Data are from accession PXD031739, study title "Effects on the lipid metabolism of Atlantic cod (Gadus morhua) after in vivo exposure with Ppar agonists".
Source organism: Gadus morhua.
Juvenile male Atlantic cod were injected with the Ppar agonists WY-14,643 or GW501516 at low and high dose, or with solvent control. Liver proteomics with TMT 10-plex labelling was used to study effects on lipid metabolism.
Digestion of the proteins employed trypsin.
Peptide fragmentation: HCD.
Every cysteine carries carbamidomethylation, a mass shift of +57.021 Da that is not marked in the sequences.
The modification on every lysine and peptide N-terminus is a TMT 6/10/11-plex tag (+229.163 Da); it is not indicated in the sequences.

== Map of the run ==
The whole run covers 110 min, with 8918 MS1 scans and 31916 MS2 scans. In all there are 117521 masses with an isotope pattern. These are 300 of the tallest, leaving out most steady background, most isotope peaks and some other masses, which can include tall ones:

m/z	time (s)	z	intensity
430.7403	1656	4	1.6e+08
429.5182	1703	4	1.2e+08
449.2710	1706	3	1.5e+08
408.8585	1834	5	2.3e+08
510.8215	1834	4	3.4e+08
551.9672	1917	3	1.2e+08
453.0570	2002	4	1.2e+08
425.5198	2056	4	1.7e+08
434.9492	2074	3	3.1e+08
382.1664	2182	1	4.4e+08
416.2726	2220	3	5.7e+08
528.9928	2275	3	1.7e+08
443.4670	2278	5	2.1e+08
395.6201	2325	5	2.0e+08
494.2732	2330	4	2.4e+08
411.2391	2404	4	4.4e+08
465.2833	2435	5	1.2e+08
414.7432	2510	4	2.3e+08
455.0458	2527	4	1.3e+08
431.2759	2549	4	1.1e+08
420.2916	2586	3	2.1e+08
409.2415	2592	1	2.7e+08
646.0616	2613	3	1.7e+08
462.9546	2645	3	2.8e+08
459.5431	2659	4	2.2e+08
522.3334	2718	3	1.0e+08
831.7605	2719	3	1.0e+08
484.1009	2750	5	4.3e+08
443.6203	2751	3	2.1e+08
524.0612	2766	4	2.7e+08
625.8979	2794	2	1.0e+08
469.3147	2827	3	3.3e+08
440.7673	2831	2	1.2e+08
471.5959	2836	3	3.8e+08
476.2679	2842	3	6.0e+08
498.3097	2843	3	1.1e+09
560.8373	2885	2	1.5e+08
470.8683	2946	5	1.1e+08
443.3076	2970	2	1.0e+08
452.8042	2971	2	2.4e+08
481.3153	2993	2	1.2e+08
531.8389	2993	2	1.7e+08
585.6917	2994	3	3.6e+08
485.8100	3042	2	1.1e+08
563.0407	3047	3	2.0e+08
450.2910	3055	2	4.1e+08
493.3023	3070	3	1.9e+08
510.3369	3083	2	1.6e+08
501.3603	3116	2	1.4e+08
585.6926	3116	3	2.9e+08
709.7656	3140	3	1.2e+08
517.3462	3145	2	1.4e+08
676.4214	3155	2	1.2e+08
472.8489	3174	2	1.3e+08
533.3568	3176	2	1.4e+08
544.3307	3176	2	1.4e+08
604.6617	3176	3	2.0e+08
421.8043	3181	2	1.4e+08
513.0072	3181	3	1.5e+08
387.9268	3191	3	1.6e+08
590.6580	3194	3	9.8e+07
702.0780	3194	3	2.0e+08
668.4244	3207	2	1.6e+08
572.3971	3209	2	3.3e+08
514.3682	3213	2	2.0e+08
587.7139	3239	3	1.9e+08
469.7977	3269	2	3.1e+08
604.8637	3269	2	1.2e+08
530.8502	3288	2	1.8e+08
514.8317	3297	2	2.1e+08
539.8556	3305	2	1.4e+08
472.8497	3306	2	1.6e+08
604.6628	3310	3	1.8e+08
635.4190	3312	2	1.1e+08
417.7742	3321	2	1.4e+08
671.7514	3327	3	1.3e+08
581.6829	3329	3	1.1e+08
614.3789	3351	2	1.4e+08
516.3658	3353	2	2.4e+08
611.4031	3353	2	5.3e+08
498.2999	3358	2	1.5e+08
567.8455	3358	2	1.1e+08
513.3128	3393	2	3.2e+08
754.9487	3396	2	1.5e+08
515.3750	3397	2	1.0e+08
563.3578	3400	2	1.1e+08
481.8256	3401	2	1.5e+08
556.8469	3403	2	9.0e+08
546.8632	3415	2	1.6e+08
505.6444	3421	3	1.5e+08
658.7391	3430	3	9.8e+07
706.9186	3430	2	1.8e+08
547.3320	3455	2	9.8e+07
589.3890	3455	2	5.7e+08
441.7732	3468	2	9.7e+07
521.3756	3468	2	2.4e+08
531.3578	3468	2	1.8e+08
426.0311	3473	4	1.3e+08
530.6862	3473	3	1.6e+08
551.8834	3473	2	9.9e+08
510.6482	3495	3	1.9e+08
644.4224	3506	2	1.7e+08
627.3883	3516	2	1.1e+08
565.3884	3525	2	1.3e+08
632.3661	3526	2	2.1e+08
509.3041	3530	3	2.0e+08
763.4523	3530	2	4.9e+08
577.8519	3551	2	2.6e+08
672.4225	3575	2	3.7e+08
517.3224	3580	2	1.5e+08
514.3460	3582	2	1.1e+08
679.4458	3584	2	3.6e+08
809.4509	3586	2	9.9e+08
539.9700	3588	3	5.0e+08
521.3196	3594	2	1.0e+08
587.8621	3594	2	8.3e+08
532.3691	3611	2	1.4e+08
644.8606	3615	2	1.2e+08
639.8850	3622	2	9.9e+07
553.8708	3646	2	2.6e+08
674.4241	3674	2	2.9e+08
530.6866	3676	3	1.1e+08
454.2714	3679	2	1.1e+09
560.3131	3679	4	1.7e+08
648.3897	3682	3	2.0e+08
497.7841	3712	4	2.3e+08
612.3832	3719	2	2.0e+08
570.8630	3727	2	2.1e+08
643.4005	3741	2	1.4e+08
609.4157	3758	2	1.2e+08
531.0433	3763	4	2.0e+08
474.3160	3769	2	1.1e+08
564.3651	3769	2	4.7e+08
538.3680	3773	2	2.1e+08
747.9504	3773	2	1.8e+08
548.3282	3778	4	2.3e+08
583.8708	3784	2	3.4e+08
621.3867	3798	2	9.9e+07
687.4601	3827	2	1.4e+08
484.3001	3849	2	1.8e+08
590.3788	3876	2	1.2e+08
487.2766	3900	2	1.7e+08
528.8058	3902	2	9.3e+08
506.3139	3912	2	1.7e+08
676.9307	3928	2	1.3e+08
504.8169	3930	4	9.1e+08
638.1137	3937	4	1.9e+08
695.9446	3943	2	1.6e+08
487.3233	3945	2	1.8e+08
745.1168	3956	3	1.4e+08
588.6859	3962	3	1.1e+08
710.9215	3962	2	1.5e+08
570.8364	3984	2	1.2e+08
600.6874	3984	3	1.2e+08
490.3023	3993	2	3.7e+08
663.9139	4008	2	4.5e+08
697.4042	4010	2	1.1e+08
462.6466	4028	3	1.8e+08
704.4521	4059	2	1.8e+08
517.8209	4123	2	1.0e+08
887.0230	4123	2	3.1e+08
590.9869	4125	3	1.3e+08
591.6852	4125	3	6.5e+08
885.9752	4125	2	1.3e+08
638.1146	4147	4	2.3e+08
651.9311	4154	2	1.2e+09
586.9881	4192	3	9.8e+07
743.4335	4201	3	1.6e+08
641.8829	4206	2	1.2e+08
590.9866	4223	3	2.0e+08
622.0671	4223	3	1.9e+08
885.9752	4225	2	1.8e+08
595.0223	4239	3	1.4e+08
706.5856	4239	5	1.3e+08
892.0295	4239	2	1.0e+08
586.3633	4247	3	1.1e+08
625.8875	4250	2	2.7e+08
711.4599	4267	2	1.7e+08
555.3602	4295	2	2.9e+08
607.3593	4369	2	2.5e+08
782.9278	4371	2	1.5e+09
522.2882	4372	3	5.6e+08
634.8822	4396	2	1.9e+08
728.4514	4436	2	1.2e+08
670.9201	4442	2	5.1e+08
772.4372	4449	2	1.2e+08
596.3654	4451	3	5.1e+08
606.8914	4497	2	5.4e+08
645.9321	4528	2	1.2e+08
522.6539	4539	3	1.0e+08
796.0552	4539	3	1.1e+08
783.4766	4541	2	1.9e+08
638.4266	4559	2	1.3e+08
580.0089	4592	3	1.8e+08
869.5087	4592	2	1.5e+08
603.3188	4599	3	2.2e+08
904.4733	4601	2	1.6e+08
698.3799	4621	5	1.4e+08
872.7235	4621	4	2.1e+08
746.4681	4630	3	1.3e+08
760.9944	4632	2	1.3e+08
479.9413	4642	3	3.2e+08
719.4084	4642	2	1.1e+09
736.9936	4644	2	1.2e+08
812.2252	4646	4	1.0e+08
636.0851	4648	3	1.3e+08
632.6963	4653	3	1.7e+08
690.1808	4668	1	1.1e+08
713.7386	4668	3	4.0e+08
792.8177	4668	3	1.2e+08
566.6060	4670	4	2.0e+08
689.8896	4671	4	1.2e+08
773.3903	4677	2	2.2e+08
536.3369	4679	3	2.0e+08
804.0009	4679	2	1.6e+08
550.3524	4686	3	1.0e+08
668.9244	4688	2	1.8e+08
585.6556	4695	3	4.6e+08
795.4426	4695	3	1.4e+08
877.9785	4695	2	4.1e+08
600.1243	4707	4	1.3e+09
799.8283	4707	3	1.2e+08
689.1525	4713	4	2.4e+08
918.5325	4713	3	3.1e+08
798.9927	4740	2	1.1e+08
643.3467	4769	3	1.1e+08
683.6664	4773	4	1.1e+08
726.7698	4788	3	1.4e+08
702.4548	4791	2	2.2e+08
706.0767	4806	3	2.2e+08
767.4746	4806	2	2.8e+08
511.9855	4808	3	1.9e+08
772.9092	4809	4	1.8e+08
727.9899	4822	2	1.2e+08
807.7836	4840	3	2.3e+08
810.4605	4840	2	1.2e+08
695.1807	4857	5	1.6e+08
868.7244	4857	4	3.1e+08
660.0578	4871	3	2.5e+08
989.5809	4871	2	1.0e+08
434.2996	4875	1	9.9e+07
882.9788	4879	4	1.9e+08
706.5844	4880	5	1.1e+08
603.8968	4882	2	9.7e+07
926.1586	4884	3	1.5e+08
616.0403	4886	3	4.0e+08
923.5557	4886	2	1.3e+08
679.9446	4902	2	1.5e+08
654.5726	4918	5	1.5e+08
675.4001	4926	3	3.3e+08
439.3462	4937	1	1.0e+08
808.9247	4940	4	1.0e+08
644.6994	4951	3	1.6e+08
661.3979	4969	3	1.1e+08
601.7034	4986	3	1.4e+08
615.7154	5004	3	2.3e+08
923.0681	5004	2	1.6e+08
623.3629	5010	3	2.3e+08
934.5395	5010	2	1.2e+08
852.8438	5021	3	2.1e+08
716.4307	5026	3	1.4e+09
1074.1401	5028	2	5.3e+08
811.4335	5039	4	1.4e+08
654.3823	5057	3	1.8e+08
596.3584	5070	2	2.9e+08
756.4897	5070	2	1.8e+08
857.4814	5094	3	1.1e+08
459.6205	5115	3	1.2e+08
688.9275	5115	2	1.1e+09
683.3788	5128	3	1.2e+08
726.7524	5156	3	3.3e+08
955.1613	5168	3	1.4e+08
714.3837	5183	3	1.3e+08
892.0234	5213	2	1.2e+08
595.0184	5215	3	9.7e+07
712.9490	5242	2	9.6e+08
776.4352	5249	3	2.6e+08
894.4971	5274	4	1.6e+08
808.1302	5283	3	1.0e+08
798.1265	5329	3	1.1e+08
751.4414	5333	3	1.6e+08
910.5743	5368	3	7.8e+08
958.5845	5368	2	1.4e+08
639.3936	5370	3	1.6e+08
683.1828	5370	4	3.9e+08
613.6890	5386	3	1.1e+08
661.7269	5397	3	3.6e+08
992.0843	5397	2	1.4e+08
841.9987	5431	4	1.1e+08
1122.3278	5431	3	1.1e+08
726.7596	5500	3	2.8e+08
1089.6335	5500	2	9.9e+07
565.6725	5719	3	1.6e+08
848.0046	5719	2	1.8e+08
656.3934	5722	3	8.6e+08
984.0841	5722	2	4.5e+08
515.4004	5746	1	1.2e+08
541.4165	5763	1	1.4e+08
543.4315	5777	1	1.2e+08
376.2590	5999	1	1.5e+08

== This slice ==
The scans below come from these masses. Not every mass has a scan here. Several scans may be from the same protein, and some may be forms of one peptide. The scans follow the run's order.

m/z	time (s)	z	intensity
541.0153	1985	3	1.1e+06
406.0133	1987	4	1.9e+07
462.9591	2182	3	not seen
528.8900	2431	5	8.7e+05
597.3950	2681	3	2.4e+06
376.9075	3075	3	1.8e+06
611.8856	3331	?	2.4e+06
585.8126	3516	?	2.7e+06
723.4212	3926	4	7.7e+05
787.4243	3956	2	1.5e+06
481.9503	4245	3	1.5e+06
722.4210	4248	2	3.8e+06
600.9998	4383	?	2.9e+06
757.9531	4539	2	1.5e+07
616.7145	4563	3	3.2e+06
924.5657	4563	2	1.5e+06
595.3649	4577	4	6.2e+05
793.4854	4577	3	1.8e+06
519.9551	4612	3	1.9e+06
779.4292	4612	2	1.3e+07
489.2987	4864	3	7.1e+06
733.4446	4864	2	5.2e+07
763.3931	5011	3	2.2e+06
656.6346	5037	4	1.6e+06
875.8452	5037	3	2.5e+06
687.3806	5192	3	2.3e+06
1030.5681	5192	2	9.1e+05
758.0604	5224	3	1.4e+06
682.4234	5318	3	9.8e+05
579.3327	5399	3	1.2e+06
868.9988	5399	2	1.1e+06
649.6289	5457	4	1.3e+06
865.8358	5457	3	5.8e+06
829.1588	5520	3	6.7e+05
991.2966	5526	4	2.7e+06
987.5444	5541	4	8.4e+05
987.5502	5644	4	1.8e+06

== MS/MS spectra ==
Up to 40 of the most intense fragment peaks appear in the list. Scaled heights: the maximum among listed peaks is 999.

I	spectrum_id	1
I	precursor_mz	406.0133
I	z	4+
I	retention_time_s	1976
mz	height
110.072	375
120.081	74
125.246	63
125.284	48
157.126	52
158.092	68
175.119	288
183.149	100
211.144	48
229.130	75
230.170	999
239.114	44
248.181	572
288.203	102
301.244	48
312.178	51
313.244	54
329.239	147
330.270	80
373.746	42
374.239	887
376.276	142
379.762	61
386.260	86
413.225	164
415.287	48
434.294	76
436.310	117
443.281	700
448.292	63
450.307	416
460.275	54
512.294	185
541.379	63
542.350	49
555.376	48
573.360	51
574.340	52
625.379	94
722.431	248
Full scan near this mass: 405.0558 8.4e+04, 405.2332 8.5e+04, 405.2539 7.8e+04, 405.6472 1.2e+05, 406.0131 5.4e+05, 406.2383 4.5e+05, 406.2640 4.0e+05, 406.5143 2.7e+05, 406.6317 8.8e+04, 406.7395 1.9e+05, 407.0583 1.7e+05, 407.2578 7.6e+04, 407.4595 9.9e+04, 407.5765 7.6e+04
Plausible peptides: {"VNVKPLVTHR": "99%"}
Assignments:
230.170  tag ion
443.281  b2
450.307  b4++
110.072  imm. H
175.119  y1
722.431  y6
512.294  y4
413.225  y3
329.239  b1
183.149  internal PL-CO
625.379  y5
158.092  y1-NH3
312.178  y2
542.350  b3
555.376  b6++
301.244  a1
415.287  a2
211.144  internal PL
239.114  internal TH

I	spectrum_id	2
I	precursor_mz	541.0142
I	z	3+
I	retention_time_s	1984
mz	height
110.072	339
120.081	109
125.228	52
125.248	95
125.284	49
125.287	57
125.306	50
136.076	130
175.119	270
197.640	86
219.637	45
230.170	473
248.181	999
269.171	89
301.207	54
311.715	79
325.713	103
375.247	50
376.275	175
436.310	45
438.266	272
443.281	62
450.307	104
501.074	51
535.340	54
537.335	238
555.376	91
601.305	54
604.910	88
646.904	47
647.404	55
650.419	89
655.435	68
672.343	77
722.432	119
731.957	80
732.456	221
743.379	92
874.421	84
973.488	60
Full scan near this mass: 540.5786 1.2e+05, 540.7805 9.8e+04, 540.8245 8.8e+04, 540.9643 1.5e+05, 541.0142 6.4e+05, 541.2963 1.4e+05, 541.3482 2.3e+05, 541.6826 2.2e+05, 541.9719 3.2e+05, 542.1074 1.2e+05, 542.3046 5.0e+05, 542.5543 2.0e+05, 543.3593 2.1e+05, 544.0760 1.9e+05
The same neutral mass as scan 1, at another charge and at about the same time. The peaks in common include scan 1's b2, b4++, b6++, y1 and y6.
Plausible peptides: {"VNVKPLVTHR": "99%"}
Assignments:
230.170  tag ion
110.072  imm. H
175.119  y1
722.432  y6
450.307  b4++
555.376  b6++
604.910  b7++
655.435  b8++
443.281  b2
647.404  y9++ 13C
535.340  parent-NH3+++
646.904  y9++

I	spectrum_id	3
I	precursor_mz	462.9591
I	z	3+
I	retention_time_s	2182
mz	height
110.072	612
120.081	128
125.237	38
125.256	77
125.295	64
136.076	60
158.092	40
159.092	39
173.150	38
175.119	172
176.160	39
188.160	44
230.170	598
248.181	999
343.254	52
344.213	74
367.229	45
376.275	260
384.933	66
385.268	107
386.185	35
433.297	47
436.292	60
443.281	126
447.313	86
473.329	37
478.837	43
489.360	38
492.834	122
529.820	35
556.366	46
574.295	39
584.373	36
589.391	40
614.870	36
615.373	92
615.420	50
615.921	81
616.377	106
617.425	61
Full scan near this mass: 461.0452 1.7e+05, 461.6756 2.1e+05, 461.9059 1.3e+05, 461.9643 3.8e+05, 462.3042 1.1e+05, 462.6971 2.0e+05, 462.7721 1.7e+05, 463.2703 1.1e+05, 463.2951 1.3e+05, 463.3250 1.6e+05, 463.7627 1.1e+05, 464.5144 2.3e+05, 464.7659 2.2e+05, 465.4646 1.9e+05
Plausible peptides: {"VNIAKPMR": "90%"}
Assignments:
230.170  tag ion
175.119  y1
443.281  b2
492.834  b5++
556.366  b3
158.092  y1-NH3
529.820  y7++
386.185  y3-NH3

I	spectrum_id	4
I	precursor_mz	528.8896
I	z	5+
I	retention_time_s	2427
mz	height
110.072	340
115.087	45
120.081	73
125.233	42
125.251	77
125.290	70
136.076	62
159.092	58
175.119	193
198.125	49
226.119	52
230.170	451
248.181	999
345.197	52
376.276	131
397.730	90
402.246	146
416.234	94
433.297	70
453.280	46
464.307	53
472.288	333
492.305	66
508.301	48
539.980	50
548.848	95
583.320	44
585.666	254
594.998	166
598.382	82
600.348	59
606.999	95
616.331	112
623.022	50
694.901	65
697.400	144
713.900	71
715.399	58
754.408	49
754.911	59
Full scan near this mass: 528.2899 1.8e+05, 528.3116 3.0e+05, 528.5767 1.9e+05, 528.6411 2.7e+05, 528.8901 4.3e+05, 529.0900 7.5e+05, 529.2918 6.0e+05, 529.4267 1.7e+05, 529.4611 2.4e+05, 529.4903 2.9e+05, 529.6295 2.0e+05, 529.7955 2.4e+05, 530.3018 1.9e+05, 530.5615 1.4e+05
Plausible peptides: unassigned

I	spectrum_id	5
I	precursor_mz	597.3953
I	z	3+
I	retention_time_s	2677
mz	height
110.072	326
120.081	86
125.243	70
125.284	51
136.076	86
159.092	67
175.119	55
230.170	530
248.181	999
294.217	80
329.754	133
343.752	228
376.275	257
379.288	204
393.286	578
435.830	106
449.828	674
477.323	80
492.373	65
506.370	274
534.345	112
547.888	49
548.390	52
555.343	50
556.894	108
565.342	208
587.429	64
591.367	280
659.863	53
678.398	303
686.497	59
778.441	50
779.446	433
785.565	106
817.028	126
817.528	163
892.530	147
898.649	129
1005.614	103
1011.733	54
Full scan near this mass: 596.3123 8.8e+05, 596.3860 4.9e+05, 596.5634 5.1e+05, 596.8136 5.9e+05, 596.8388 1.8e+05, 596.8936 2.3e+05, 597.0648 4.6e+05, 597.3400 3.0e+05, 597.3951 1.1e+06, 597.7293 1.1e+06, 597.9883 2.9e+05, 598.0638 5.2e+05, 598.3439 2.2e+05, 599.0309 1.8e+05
Plausible peptides: {"KVVLITSGGTK": "99%"}
Assignments:
449.828  b4++
393.286  b3++
230.170  tag ion
779.446  y6
678.398  y5
591.367  y4
506.370  b5++
376.275  y1
343.752  b2++
892.530  y7
898.649  b4
534.345  y3
556.894  b6++
785.565  b3
1005.614  y8
477.323  y2
294.217  b1++
587.429  b1
686.497  b2
1011.733  b5
548.390  b6-H2O++ 13C
547.888  b6-H2O++

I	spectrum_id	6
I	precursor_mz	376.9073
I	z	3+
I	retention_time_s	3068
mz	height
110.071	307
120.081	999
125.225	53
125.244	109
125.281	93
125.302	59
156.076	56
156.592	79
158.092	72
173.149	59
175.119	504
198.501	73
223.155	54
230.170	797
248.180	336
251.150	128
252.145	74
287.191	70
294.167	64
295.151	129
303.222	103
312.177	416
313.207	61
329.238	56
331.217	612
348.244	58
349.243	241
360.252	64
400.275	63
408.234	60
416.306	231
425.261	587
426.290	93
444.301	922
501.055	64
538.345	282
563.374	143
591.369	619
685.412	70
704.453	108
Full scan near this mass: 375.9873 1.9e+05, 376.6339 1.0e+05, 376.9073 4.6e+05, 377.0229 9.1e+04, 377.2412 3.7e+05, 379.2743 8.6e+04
Plausible peptides: {"TIFLLHR": "99%"}
Assignments:
120.081  imm. F
444.301  b2
230.170  tag ion
591.369  b3
331.217  b1
425.261  y3
175.119  y1
312.177  y2
110.071  imm. H
538.345  y4
416.306  a2
563.374  a3
295.151  y2-NH3
251.150  internal LH
704.453  b4
303.222  a1
426.290  b2-H2O
156.592  y2++
158.092  y1-NH3
685.412  y5
294.167  y2-H2O
408.234  y3-NH3
223.155  internal LH-CO

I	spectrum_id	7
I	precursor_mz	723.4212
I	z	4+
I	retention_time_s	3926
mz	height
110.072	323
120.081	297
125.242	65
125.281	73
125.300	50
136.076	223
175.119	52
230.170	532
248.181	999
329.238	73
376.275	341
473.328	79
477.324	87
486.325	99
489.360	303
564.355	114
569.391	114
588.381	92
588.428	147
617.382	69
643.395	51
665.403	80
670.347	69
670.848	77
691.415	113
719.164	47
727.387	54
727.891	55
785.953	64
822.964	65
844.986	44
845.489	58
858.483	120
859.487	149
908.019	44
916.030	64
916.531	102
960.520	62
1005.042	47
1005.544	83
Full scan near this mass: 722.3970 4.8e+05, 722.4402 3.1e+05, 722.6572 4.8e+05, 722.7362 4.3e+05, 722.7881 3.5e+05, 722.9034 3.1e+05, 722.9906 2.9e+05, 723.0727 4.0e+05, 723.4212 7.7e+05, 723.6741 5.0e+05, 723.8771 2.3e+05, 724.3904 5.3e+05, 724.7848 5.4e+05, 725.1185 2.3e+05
Plausible peptides: {"VWVKPGTEQSFLYGNHVLK as its M+1 isotope": "90%"}
Assignments:
230.170  tag ion
376.275  y1
110.072  imm. H
489.360  y2
120.081  imm. F
136.076  imm. Y
859.487  b11++
588.428  y3
916.531  b12++ 13C
486.325  b4++
477.324  b4-H2O++
329.238  b1
785.953  b10++
916.030  b12++

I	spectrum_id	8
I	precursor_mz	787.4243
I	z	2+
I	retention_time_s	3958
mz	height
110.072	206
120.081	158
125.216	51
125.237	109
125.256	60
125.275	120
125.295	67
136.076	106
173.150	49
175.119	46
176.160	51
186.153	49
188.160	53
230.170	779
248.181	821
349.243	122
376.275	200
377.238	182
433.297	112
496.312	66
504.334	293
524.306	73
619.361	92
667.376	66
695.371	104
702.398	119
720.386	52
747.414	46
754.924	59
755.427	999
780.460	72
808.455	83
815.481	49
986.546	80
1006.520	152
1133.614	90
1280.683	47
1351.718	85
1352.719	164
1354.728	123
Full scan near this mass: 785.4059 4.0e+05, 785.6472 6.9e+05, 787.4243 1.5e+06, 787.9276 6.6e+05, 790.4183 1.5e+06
Plausible peptides: {"FFGNLM[Oxidation]DAGK": "99%"}
Assignments:
755.427  parent-CH4SO++
230.170  tag ion
504.334  y3
376.275  y1
377.238  b1
120.081  imm. F
1006.520  b7-CH4SO
349.243  a1
702.398  y5-CH4SO
433.297  y2
695.371  b4
619.361  y4
1133.614  y9-CH4SO
808.455  b5
986.546  y8-CH4SO
524.306  b2
780.460  a5
496.312  a2
667.376  a4
815.481  y6-CH4SO

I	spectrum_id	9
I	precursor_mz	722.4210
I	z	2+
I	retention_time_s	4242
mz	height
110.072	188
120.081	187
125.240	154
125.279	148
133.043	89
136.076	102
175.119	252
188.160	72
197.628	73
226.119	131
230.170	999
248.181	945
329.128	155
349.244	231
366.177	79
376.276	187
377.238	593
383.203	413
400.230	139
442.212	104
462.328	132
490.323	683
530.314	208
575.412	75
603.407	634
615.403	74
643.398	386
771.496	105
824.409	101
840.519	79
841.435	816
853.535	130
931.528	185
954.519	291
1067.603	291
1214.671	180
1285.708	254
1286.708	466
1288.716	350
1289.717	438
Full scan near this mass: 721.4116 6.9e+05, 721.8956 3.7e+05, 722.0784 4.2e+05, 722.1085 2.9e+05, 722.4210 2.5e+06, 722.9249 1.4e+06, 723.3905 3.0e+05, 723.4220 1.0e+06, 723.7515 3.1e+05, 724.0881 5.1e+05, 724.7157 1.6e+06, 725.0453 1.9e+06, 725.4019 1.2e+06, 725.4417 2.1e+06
Plausible peptides: {"FIIPACLPQR": "99%"}
Assignments:
230.170  tag ion
841.435  y7
490.323  b2
603.407  b3
377.238  b1
383.203  y3-NH3
954.519  y8
1067.603  y9
175.119  y1
349.244  a1
120.081  imm. F
931.528  b6
329.128  internal PAC
400.230  y3
462.328  a2
226.119  internal PQ
771.496  b5
442.212  internal IPAC
824.409  y7-NH3
133.043  imm. C(cam)
575.412  a3

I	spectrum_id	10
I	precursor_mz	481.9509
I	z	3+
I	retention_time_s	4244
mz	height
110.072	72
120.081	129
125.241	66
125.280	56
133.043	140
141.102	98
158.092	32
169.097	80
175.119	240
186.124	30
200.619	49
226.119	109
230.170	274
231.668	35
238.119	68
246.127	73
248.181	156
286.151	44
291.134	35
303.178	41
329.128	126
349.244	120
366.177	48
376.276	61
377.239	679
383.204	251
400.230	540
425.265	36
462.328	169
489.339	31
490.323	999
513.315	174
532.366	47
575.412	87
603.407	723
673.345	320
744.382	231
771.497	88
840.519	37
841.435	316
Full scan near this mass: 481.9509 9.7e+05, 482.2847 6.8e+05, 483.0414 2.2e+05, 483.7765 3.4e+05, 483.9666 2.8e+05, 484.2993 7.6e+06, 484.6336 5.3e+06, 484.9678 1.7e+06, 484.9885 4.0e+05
The same neutral mass as scan 9, in a different charge state and at about the same time. Shared peaks include that scan's b1, b2, b3, b5, y1, y3 and y7.
Plausible peptides: {"FIIPACLPQR": "99%"}
Assignments:
490.323  b2
603.407  b3
377.239  b1
400.230  y3
673.345  y5
841.435  y7
230.170  tag ion
383.204  y3-NH3
175.119  y1
744.382  y6
513.315  y4
462.328  a2
133.043  imm. C(cam)
120.081  imm. F
329.128  internal PAC
349.244  a1
226.119  internal PQ
141.102  internal PA-CO
771.497  b5
575.412  a3
169.097  internal PA
200.619  y3++
286.151  y2-NH3
303.178  y2
158.092  y1-NH3

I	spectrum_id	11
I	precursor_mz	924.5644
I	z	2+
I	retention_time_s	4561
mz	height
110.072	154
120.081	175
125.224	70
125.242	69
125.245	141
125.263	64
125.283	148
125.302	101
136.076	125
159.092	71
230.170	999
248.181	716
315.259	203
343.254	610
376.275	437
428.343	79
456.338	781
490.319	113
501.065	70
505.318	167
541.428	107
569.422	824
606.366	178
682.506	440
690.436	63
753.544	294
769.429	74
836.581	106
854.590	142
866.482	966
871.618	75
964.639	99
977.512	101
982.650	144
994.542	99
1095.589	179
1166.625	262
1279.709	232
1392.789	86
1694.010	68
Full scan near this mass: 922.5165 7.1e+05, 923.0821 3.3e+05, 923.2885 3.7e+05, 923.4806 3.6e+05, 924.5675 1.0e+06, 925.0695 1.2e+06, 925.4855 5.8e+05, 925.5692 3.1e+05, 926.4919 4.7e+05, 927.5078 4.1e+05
Plausible peptides: {"LLIIATQPYTEK": "99%"}
Assignments:
230.170  tag ion
866.482  y5
569.422  b3
456.338  b2
343.254  b1
682.506  b4
376.275  y1
753.544  b5
1166.625  y8
1279.709  y9
315.259  a1
1095.589  y7
606.366  y3
505.318  y2
982.650  b7
854.590  b6
136.076  imm. Y
541.428  a3
836.581  b6-H2O
977.512  y6-NH3
964.639  b7-H2O
994.542  y6
1392.789  y10
428.343  a2
769.429  y4

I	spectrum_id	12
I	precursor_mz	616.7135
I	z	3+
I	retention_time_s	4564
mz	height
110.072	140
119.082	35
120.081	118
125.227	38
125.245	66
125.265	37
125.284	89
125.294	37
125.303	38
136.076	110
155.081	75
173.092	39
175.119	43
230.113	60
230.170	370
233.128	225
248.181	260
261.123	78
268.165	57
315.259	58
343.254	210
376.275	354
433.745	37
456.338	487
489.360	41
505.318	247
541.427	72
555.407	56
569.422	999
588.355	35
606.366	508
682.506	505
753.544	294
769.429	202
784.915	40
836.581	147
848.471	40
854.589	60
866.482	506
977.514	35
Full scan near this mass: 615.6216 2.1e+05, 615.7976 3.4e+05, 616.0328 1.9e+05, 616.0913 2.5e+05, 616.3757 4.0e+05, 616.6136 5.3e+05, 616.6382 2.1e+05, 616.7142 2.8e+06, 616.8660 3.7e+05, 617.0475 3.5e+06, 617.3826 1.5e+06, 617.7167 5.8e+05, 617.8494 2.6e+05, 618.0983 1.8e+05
Same neutral mass as scan 11, in a different charge state and at about the same time. Recurring here: that scan's b4, b5, b6, y1, y2, y3, y4 and y5.
Plausible peptides: {"LLIIATQPYTEK": "99%"}
Assignments:
569.422  b3
606.366  y3
866.482  y5
682.506  b4
456.338  b2
230.170  tag ion
376.275  y1
753.544  b5
505.318  y2
233.128  internal PY-CO
343.254  b1
769.429  y4
836.581  b6-H2O
136.076  imm. Y
261.123  internal PY
155.081  internal AT-H2O
541.427  a3
854.589  b6
230.113  internal TQ
315.259  a1
848.471  y5-H2O
173.092  internal AT
433.745  y5++
977.514  y6-NH3
588.355  y3-H2O

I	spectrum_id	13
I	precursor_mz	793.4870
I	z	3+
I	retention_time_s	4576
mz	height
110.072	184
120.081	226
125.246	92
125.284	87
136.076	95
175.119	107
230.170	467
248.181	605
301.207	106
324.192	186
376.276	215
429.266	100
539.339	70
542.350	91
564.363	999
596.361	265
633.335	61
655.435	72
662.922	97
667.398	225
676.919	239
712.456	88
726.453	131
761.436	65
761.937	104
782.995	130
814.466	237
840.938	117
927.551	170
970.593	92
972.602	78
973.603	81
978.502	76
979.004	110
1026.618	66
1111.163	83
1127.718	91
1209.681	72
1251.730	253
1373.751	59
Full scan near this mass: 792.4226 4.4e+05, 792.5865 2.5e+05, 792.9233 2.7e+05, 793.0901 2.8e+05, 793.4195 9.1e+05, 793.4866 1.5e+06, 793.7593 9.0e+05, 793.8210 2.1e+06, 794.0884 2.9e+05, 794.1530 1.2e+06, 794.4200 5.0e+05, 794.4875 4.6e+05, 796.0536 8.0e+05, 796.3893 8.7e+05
Plausible peptides: {"AQLLKDPQVLFAGYK": "99%"}
Assignments:
564.363  b6++
230.170  tag ion
596.361  y3
1251.730  y9
676.919  b8++
814.466  y5
120.081  imm. F
667.398  y4
376.276  y1
927.551  y6
726.453  b9++
782.995  b10++
301.207  b1
429.266  b2
136.076  imm. Y
1127.718  b6
542.350  b3
655.435  b4
539.339  y2
1026.618  y7

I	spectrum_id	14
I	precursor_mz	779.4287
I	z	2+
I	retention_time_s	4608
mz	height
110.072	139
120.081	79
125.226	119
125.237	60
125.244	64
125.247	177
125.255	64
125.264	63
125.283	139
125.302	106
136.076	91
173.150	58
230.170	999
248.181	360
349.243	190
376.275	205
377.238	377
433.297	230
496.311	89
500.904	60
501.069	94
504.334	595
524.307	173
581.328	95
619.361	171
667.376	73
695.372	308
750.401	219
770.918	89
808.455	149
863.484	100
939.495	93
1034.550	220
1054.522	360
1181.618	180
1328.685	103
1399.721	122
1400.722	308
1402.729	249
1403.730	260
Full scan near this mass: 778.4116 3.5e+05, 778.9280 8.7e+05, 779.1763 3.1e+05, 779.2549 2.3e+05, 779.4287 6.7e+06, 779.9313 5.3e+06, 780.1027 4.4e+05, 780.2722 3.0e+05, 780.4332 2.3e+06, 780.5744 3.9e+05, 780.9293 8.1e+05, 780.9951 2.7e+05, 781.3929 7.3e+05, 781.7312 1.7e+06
Compared with scan 8, the neutral mass is about 15.99 Da lighter. Shared peaks include scan 8's b1, b2, b4, b5, y1, y2, y3 and y4.
Plausible peptides: {"FFGNLMDAGK": "99%"}
Assignments:
230.170  tag ion
504.334  y3
377.238  b1
1054.522  b7
695.372  b4
433.297  y2
1034.550  y8
750.401  y5
376.275  y1
349.243  a1
1181.618  y9
524.307  b2
619.361  y4
808.455  b5
863.484  y6
581.328  b3
939.495  b6
770.918  parent-NH3++
496.311  a2
120.081  imm. F
667.376  a4

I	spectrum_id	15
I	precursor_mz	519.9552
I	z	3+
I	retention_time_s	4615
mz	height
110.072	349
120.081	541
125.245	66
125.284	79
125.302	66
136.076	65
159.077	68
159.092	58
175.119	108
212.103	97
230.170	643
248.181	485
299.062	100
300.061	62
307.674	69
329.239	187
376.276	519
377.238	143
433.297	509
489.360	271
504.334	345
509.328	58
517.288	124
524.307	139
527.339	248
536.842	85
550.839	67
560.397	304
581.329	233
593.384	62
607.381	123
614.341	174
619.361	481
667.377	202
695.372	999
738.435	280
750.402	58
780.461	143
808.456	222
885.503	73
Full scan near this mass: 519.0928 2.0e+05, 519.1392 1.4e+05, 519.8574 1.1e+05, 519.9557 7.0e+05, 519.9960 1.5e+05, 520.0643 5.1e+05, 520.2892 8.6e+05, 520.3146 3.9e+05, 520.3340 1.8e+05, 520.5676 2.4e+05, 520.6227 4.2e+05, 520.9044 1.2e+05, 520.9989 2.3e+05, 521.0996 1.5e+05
The same neutral mass as scan 14, in a different charge state and at about the same time. The peaks in common include scan 14's b3, b4, b5, y1, y2, y3, y4 and y5.
Plausible peptides: {"FFGNLMDAGK": "99%"}
Assignments:
695.372  b4
230.170  tag ion
120.081  imm. F
376.276  y1
433.297  y2
619.361  y4
504.334  y3
581.329  b3
808.456  b5
667.377  a4
377.238  b1
780.461  a5
524.307  b2
750.402  y5

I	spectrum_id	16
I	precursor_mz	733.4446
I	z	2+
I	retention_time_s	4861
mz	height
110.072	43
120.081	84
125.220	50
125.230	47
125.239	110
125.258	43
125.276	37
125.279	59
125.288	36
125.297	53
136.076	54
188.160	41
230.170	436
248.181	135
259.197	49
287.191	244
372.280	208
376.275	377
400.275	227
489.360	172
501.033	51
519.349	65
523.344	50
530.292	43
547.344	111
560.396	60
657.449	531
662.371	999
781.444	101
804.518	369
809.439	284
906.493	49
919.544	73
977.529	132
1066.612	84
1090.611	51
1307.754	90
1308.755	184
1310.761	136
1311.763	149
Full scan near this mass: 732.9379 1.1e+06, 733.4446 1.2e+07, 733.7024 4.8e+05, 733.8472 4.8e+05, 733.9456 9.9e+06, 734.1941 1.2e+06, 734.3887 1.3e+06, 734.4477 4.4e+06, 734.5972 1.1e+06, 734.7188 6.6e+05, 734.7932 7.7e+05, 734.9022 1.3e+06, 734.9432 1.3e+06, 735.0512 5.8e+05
Plausible peptides: {"GIFDFPALK": "99%"}
Assignments:
662.371  b4
657.449  y4
230.170  tag ion
376.275  y1
804.518  y5
809.439  b5
287.191  b1
400.275  b2
372.280  a2
489.360  y2
977.529  b7
547.344  b3
781.444  a5
1066.612  y7
120.081  imm. F
919.544  y6
519.349  a3
560.396  y3
1090.611  b8
906.493  b6
259.197  a1

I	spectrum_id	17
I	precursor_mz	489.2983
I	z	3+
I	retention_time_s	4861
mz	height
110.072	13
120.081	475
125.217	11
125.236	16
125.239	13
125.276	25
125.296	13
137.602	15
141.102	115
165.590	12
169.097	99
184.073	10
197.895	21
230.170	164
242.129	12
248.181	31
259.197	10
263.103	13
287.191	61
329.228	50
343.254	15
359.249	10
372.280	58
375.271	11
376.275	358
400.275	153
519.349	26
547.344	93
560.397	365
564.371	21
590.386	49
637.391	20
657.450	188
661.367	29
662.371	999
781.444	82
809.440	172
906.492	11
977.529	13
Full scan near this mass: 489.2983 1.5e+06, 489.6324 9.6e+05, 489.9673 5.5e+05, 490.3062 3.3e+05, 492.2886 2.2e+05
The same neutral mass as scan 16, in a different charge state and at about the same time. Shared peaks include scan 16's b3, b4, b5, b6, b7, y1, y3 and y4.
Plausible peptides: {"GIFDFPALK": "99%"}
Assignments:
662.371  b4
120.081  imm. F
560.397  y3
376.275  y1
657.450  y4
809.440  b5
230.170  tag ion
400.275  b2
141.102  internal PA-CO
169.097  internal PA
547.344  b3
781.444  a5
287.191  b1
372.280  a2
329.228  y4++
519.349  a3
977.529  b7
263.103  internal FD
906.492  b6
359.249  y1-NH3
259.197  a1

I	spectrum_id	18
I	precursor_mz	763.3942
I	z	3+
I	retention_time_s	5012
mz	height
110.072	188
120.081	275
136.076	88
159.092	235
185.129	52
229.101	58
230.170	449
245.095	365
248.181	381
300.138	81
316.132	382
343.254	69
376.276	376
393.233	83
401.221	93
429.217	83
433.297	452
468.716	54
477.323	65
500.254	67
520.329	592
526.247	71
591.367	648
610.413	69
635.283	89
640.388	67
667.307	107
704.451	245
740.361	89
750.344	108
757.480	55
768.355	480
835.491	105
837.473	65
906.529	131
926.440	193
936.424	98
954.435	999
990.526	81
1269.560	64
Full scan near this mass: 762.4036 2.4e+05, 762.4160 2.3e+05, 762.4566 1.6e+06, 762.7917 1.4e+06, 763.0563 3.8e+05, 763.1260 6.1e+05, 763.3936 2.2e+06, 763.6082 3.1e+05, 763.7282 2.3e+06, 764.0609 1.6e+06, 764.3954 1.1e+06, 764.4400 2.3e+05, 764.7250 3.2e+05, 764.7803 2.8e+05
Plausible peptides: {"YCNTWPM[Oxidation]AIAMLASGK": "99%"}
Assignments:
954.435  b5
591.367  y4
520.329  y3
768.355  b4
433.297  y2
230.170  tag ion
316.132  internal PM[Oxidation]A
376.276  y1
245.095  internal PM[Oxidation]
704.451  y5
159.092  imm. W
926.440  a5
906.529  y7
750.344  b4-H2O
667.307  b3
835.491  y6
936.424  b5-H2O
740.361  a4
136.076  imm. Y
429.217  internal PM[Oxidation]AI
393.233  b1
500.254  internal PM[Oxidation]AIA
1269.560  b8
185.129  internal AI

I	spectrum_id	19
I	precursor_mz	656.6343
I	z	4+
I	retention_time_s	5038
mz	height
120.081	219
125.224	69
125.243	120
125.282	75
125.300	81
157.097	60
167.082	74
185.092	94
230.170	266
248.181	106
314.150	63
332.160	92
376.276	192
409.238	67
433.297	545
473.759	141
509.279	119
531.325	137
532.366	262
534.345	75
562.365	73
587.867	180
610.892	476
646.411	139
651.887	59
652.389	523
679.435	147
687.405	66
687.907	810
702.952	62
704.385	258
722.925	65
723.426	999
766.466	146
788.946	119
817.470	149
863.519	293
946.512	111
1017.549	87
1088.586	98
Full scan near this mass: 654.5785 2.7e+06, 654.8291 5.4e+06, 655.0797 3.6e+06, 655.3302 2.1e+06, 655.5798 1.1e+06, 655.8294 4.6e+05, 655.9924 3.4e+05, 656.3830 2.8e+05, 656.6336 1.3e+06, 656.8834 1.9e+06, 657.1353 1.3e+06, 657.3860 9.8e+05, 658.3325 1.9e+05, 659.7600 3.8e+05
Plausible peptides: {"MITELEAAMLAPSFVGKK": "98%"}
Assignments:
610.892  y7++
230.170  tag ion
704.385  b4
120.081  imm. F
376.276  y1
817.470  b5
646.411  y8++
946.512  b6
1088.586  b8
332.160  internal PSF
1017.549  b7
562.365  y6++
314.150  internal PSF-H2O
702.952  y9++

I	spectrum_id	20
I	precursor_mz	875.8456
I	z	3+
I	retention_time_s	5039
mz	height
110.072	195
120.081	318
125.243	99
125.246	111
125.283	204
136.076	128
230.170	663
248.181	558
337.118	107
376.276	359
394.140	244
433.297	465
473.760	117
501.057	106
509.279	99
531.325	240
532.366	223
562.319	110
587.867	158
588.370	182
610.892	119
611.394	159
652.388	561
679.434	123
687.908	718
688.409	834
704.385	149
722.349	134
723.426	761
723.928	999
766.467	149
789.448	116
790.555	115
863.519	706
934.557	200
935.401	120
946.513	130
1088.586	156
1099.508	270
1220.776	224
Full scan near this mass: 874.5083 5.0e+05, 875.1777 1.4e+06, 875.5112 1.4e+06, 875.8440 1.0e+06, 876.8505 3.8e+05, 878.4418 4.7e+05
Plausible peptides: {"MITELEAAMLAPSFVGKK as its M+2 isotope": "90%"}
Assignments:
230.170  tag ion
376.276  y1
120.081  imm. F
1220.776  y7
611.394  y7++ 13C
1088.586  b8
704.385  b4
946.513  b6
610.892  y7++
790.555  y3

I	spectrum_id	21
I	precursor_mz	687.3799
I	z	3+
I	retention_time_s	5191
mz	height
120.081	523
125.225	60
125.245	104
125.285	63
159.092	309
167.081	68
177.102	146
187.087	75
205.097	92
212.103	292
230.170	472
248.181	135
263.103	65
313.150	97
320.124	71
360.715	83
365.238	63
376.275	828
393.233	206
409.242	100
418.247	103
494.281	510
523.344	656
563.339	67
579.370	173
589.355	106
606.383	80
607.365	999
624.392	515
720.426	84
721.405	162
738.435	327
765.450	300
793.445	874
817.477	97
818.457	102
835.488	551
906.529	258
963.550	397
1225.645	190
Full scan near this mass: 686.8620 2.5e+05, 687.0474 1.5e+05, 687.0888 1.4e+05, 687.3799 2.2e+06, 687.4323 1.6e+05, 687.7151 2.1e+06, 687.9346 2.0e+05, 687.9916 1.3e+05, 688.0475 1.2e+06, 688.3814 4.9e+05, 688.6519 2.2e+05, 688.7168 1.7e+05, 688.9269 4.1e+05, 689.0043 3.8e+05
Plausible peptides: {"YTLWLGFDPNTFK": "99%"}
Assignments:
607.365  b3
793.445  b4
376.275  y1
523.344  y2
835.488  y5
120.081  imm. F
624.392  y3
494.281  b2
230.170  tag ion
963.550  b6
738.435  y4
159.092  imm. W
765.450  a4
212.103  internal PN
906.529  b5
393.233  b1
1225.645  b8
579.370  a3
721.405  y4-NH3
177.102  internal GF-CO
589.355  b3-H2O
418.247  y5++
818.457  y5-NH3
409.242  y5-H2O++
313.150  internal PNT
817.477  y5-H2O
205.097  internal GF
720.426  y4-H2O
360.715  y4-H2O++
606.383  y3-H2O
320.124  internal GFD
263.103  internal FD
365.238  a1

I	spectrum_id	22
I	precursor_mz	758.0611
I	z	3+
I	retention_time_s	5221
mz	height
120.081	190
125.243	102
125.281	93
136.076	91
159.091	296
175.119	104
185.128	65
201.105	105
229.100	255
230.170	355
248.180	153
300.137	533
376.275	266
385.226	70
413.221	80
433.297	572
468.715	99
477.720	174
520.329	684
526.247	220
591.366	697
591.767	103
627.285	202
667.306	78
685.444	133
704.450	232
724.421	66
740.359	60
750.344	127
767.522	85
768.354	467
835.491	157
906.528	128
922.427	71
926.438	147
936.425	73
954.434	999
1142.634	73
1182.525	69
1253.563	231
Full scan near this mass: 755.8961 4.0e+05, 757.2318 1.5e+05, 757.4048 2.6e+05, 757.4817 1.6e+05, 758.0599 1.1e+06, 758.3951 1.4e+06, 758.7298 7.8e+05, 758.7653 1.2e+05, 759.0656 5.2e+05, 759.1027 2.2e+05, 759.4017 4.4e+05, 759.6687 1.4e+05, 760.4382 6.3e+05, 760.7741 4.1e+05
Relative to scan 18, this peptide measures about 16.00 Da lighter. Shared peaks include scan 18's b5, y1, y2, y3, y4, y5, y6 and y7. Shifted by that mass: that scan's b8 to 1253.563.
Plausible peptides: {"YCNTWPMAIAMLASGK": "99%"}
Assignments:
954.434  b5
591.366  y4
520.329  y3
433.297  y2
300.137  internal PMA
768.354  b4
230.170  tag ion
159.091  imm. W
376.275  y1
229.100  internal PM
704.450  y5
1253.563  b8
835.491  y6
926.438  a5
906.528  y7
750.344  b4-H2O
201.105  internal PM-CO
136.076  imm. Y
413.221  internal PMAI
667.306  b3
936.425  b5-H2O
1182.525  b7
185.128  internal AI
740.359  a4

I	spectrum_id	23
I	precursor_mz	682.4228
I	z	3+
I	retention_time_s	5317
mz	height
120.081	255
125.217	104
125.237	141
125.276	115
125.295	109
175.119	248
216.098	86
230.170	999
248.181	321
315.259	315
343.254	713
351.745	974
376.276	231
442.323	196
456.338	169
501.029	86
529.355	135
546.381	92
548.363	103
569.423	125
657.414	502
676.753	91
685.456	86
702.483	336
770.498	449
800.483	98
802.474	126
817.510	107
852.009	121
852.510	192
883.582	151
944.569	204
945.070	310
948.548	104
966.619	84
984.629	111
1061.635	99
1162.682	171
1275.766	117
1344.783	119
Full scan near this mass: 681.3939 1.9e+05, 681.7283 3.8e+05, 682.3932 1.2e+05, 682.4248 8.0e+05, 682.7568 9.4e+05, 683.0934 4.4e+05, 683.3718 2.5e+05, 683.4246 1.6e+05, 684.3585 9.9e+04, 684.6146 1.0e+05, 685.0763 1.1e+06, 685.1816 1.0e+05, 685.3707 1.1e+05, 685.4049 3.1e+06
Plausible peptides: {"IVSSLRYLARQGLALR": "75%", "other": "25%"}
Assignments:
230.170  tag ion
343.254  b1
315.259  a1
175.119  y1
442.323  b2
852.510  y15++ 13C
529.355  b3
802.474  y14++
852.009  y15++
676.753  parent-NH3+++

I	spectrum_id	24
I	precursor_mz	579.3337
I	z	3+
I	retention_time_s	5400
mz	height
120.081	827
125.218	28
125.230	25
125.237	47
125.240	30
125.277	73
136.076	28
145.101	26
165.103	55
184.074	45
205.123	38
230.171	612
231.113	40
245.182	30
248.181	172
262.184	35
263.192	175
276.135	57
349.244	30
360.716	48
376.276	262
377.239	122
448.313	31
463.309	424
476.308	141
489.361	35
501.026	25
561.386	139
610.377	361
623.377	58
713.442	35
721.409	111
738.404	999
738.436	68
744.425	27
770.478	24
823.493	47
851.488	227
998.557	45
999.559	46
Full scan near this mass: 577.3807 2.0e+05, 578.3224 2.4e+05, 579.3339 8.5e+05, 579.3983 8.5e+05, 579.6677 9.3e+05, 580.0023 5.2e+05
Plausible peptides: {"FVFDIFQFSK": "99%"}
Assignments:
738.404  b4
120.081  imm. F
230.171  tag ion
463.309  y2
610.377  y3
376.276  y1
851.488  b5
476.308  b2
377.239  b1
721.409  y4-NH3
738.436  y4
623.377  b3
276.135  internal FQ
360.716  y4-H2O++
823.493  a5
999.559  b6 13C
998.557  b6
448.313  a2
349.244  a1

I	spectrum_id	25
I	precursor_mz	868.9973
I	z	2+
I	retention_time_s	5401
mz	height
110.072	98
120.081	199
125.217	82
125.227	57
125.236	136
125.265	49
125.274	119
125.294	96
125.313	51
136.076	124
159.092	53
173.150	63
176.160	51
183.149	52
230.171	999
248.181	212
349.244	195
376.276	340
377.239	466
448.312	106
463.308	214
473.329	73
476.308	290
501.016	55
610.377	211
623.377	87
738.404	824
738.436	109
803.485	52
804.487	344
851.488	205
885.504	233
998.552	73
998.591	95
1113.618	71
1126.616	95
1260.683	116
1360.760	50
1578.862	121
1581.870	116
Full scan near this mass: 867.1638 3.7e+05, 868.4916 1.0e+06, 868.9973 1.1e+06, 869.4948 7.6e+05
Plausible peptides: {"FVFDIFQFSK as its M+1 isotope": "99%"}
Assignments:
230.171  tag ion
738.404  b4
377.239  b1
376.276  y1
476.308  b2
885.504  y5
463.308  y2
610.377  y3
851.488  b5
120.081  imm. F
349.244  a1
1260.683  y8
738.436  y4
448.312  a2
1126.616  b7
998.591  y6
623.377  b3
998.552  b6
1113.618  y7

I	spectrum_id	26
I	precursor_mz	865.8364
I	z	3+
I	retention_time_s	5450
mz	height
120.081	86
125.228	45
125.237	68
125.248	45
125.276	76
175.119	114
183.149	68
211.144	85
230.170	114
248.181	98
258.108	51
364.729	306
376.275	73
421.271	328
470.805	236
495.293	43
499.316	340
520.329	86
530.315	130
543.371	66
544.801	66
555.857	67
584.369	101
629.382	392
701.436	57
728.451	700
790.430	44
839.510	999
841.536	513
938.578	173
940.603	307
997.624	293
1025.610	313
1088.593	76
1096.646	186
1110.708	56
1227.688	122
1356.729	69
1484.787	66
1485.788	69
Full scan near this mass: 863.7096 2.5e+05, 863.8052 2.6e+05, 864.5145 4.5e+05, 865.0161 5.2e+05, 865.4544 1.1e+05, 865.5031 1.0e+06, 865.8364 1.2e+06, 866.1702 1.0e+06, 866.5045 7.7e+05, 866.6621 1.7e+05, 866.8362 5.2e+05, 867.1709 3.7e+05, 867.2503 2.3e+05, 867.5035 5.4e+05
Plausible peptides: {"SGGVVVLVGLGAEMASVPLVNAAVR as its M+1 isotope": "95%"}
Assignments:
839.510  y8
728.451  b6
841.536  b7
629.382  b5
1025.610  y10
940.603  b8
997.624  b9
1096.646  y11
938.578  y9
530.315  b4
1227.688  y12
175.119  y1
230.170  tag ion
211.144  internal PL
1485.788  y15 13C
1356.729  y13
183.149  internal PL-CO
1484.787  y15
1110.708  b10
258.108  internal GAE
790.430  y16-H2O++
495.293  internal PLVNA

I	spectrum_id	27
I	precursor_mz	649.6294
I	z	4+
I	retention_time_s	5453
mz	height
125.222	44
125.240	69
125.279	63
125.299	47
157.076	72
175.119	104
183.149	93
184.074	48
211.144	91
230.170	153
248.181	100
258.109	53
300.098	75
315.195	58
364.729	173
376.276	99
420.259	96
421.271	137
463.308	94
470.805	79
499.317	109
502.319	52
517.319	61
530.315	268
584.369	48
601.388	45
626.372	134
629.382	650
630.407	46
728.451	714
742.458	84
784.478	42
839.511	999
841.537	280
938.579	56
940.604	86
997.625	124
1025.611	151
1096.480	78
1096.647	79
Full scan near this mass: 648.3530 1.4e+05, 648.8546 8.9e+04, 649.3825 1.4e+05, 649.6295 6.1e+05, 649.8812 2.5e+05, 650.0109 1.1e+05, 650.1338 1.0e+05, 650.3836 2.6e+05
Plausible peptides: {"SGGVVVLVGLGAEMASVPLVNAAVR as its M+1 isotope": "95%"}
Assignments:
839.511  y8
728.451  b6
629.382  b5
841.537  b7
530.315  b4
230.170  tag ion
1025.611  y10
997.625  b9
175.119  y1
420.259  y8++
183.149  internal PL-CO
211.144  internal PL
940.604  b8
742.458  y7
1096.647  y11
938.579  y9
258.109  internal GAE
502.319  a4
601.388  a5

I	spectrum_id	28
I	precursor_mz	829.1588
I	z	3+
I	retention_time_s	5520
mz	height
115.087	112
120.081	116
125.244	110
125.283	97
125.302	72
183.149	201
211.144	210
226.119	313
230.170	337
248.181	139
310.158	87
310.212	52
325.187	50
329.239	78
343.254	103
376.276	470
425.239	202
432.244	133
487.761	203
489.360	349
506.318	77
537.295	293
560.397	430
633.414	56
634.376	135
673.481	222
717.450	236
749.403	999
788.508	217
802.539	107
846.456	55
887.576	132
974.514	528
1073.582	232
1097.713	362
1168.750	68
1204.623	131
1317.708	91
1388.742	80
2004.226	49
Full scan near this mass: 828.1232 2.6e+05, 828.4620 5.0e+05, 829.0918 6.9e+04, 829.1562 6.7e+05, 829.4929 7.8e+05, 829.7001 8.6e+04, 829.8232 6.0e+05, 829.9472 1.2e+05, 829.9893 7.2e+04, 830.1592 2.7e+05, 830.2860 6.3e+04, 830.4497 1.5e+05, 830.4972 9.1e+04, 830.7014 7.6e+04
Plausible peptides: {"IYQDPQVMLAPLVDIALK": "99%"}
Assignments:
749.403  b4
974.514  b6
376.276  y1
560.397  y3
1097.713  y8
489.360  y2
230.170  tag ion
226.119  internal PQ
1073.582  b7
673.481  y4
788.508  y5
211.144  internal PL
425.239  internal PLVD
183.149  internal PL-CO
634.376  b3
887.576  y6
1204.623  b8
343.254  b1
1317.708  b9
1388.742  b10
506.318  b2
1168.750  y9
846.456  b5
310.212  internal PLV
325.187  internal PQV

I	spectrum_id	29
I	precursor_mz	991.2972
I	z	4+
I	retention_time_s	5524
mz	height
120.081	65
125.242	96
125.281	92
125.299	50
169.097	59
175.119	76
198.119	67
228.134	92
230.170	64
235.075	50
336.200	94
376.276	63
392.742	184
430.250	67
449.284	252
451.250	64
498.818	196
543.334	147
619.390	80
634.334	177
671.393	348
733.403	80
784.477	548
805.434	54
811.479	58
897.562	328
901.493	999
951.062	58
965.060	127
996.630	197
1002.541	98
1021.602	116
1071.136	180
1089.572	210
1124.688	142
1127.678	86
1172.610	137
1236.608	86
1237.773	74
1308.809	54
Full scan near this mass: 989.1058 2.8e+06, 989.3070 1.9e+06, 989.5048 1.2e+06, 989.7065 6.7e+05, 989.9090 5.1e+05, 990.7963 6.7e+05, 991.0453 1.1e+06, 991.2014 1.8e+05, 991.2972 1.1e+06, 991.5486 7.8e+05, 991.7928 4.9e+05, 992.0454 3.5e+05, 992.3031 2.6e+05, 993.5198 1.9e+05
Plausible peptides: {"EAIQLIVQIAAANGIGHLVIGQDGIM[Oxidation]STPAVSCVIR as its M+2 isotope": "98%"}
Assignments:
901.493  y8
784.477  b5
671.393  b4
897.562  b6
1089.572  y10
996.630  b7
1071.136  b19++
634.334  y5
543.334  b3
1124.688  b8
1172.610  y11-CH4SO
965.060  b17++
1021.602  b18++
1002.541  y9
228.134  internal VQ
1127.678  b20++
1236.608  y11
733.403  y6
175.119  y1
1237.773  b9
430.250  b2
451.250  y8++
230.170  tag ion
169.097  internal PA
1308.809  b10
235.075  internal M[Oxidation]S

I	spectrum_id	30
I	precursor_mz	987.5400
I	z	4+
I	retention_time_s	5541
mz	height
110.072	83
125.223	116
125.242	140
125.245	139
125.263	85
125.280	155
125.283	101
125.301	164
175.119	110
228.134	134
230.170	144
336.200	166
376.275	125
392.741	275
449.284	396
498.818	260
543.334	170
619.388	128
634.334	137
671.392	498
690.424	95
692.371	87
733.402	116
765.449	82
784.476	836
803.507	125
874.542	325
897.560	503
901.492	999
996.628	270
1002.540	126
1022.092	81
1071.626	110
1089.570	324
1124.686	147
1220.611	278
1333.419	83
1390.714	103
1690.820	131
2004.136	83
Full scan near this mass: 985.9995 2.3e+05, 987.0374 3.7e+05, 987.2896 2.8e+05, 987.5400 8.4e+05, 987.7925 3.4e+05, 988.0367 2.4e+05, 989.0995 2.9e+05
Plausible peptides: {"EAIQLIVQIAAAN[Deamidated]GIGHLVIGQDGIMSTPAVSCVIR as its M+2 isotope": "90%"}
Assignments:
901.492  y8
784.476  b5
897.560  b6
671.392  b4
1089.570  y10
1220.611  y11
996.628  b7
543.334  b3
1124.686  b8
230.170  tag ion
634.334  y5
228.134  internal VQ
1690.820  y16
1002.540  y9
733.402  y6
1071.626  b19++
175.119  y1
1390.714  y13
110.072  imm. H
1022.092  b18++

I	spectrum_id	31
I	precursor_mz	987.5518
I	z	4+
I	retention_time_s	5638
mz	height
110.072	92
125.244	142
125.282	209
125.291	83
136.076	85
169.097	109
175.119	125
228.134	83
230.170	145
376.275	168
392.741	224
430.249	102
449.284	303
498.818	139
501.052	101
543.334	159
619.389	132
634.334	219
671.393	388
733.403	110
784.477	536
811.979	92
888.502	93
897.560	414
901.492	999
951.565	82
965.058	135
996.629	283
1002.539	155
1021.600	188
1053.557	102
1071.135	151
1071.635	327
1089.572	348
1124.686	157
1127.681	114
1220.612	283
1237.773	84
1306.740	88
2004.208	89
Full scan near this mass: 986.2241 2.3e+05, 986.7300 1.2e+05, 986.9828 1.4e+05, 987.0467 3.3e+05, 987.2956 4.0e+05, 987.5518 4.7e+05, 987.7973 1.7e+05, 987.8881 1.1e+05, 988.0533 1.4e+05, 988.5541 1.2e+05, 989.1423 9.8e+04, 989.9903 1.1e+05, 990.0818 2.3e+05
Plausible peptides: {"EAIQLIVQIAAANGIGHLVIGQDGIMSTPAVSCVIR as its M+3 isotope": "95%"}
Assignments:
901.492  y8
784.477  b5
897.560  b6
671.393  b4
1089.572  y10
1071.635  b19++ 13C
996.629  b7
1220.612  y11
634.334  y5
1021.600  b18++
543.334  b3
1124.686  b8
1002.539  y9
1071.135  b19++
230.170  tag ion
965.058  b17++
175.119  y1
1127.681  b20++
733.403  y6
169.097  internal PA
430.249  b2
110.072  imm. H
1237.773  b9
228.134  internal VQ

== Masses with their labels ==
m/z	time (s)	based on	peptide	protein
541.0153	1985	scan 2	VNVKPLVTHR	nip7
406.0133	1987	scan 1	VNVKPLVTHR	nip7
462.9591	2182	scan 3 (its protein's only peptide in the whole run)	VNIAKPMR	ppie (rests on one peptide)
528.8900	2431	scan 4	unassigned	-
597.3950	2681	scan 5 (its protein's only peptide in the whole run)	KVVLITSGGTK	ppcs (rests on one peptide)
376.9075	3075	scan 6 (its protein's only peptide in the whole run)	TIFLLHR	TSNAX (rests on one peptide)
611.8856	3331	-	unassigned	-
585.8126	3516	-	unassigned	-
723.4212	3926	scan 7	VWVKPGTEQSFLYGNHVLK as its M+1 isotope	nip7
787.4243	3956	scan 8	FFGNLM[Oxidation]DAGK	EFCAB7
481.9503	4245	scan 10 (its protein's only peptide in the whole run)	FIIPACLPQR	f10 (rests on one peptide)
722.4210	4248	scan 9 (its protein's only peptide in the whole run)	FIIPACLPQR	f10 (rests on one peptide)
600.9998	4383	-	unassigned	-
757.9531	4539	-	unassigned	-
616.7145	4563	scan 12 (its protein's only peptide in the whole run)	LLIIATQPYTEK	RuvB-like helicase (A0A8C5B3G2) (rests on one peptide)
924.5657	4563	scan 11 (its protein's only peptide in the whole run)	LLIIATQPYTEK	RuvB-like helicase (A0A8C5B3G2) (rests on one peptide)
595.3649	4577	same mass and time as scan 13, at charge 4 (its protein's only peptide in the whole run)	AQLLKDPQVLFAGYK	polr2j (rests on one peptide)
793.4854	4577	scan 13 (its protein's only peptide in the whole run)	AQLLKDPQVLFAGYK	polr2j (rests on one peptide)
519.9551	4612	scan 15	FFGNLMDAGK	EFCAB7
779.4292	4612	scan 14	FFGNLMDAGK	EFCAB7
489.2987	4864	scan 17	GIFDFPALK	EFCAB7
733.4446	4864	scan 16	GIFDFPALK	EFCAB7
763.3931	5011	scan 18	YCNTWPM[Oxidation]AIAMLASGK	nip7
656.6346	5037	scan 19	MITELEAAMLAPSFVGKK	EFCAB7
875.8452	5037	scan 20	MITELEAAMLAPSFVGKK as its M+2 isotope	EFCAB7
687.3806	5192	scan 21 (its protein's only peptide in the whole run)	YTLWLGFDPNTFK	IDS (rests on one peptide)
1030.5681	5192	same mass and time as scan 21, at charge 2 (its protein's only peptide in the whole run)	YTLWLGFDPNTFK	IDS (rests on one peptide)
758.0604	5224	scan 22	YCNTWPMAIAMLASGK	nip7
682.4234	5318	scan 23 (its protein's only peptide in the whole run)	IVSSLRYLARQGLALR (uncertain)	Uncharacterized protein (A0A8C5CCC2), if the peptide is right (rests on one peptide)
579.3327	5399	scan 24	FVFDIFQFSK	UAP1
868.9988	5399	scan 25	FVFDIFQFSK as its M+1 isotope	UAP1
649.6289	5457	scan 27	SGGVVVLVGLGAEMASVPLVNAAVR as its M+1 isotope	nip7
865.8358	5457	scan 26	SGGVVVLVGLGAEMASVPLVNAAVR as its M+1 isotope	nip7
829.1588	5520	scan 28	IYQDPQVMLAPLVDIALK	EFCAB7
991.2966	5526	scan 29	EAIQLIVQIAAANGIGHLVIGQDGIM[Oxidation]STPAVSCVIR as its M+2 isotope	EFCAB7
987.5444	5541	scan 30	EAIQLIVQIAAAN[Deamidated]GIGHLVIGQDGIMSTPAVSCVIR as its M+2 isotope	EFCAB7
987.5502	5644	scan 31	EAIQLIVQIAAANGIGHLVIGQDGIMSTPAVSCVIR as its M+3 isotope	EFCAB7

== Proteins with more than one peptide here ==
- Scans 1, 2, 7, 18, 22, 26 and 27: 4 peptides of Sorbitol dehydrogenase (nip7, A0A8C5AGA9). These scans cover residues 97-115, 386-410 and 420-445 of its 477 residues.
- Scans 8, 14, 15, 16, 17, 19, 20, 28, 29, 30 and 31: 5 peptides of EF-hand calcium binding domain 7 (EFCAB7, A0A8C4ZV13). These scans cover residues 69-104, 200-208, 360-369, 440-457 and 527-544 of its 594 residues.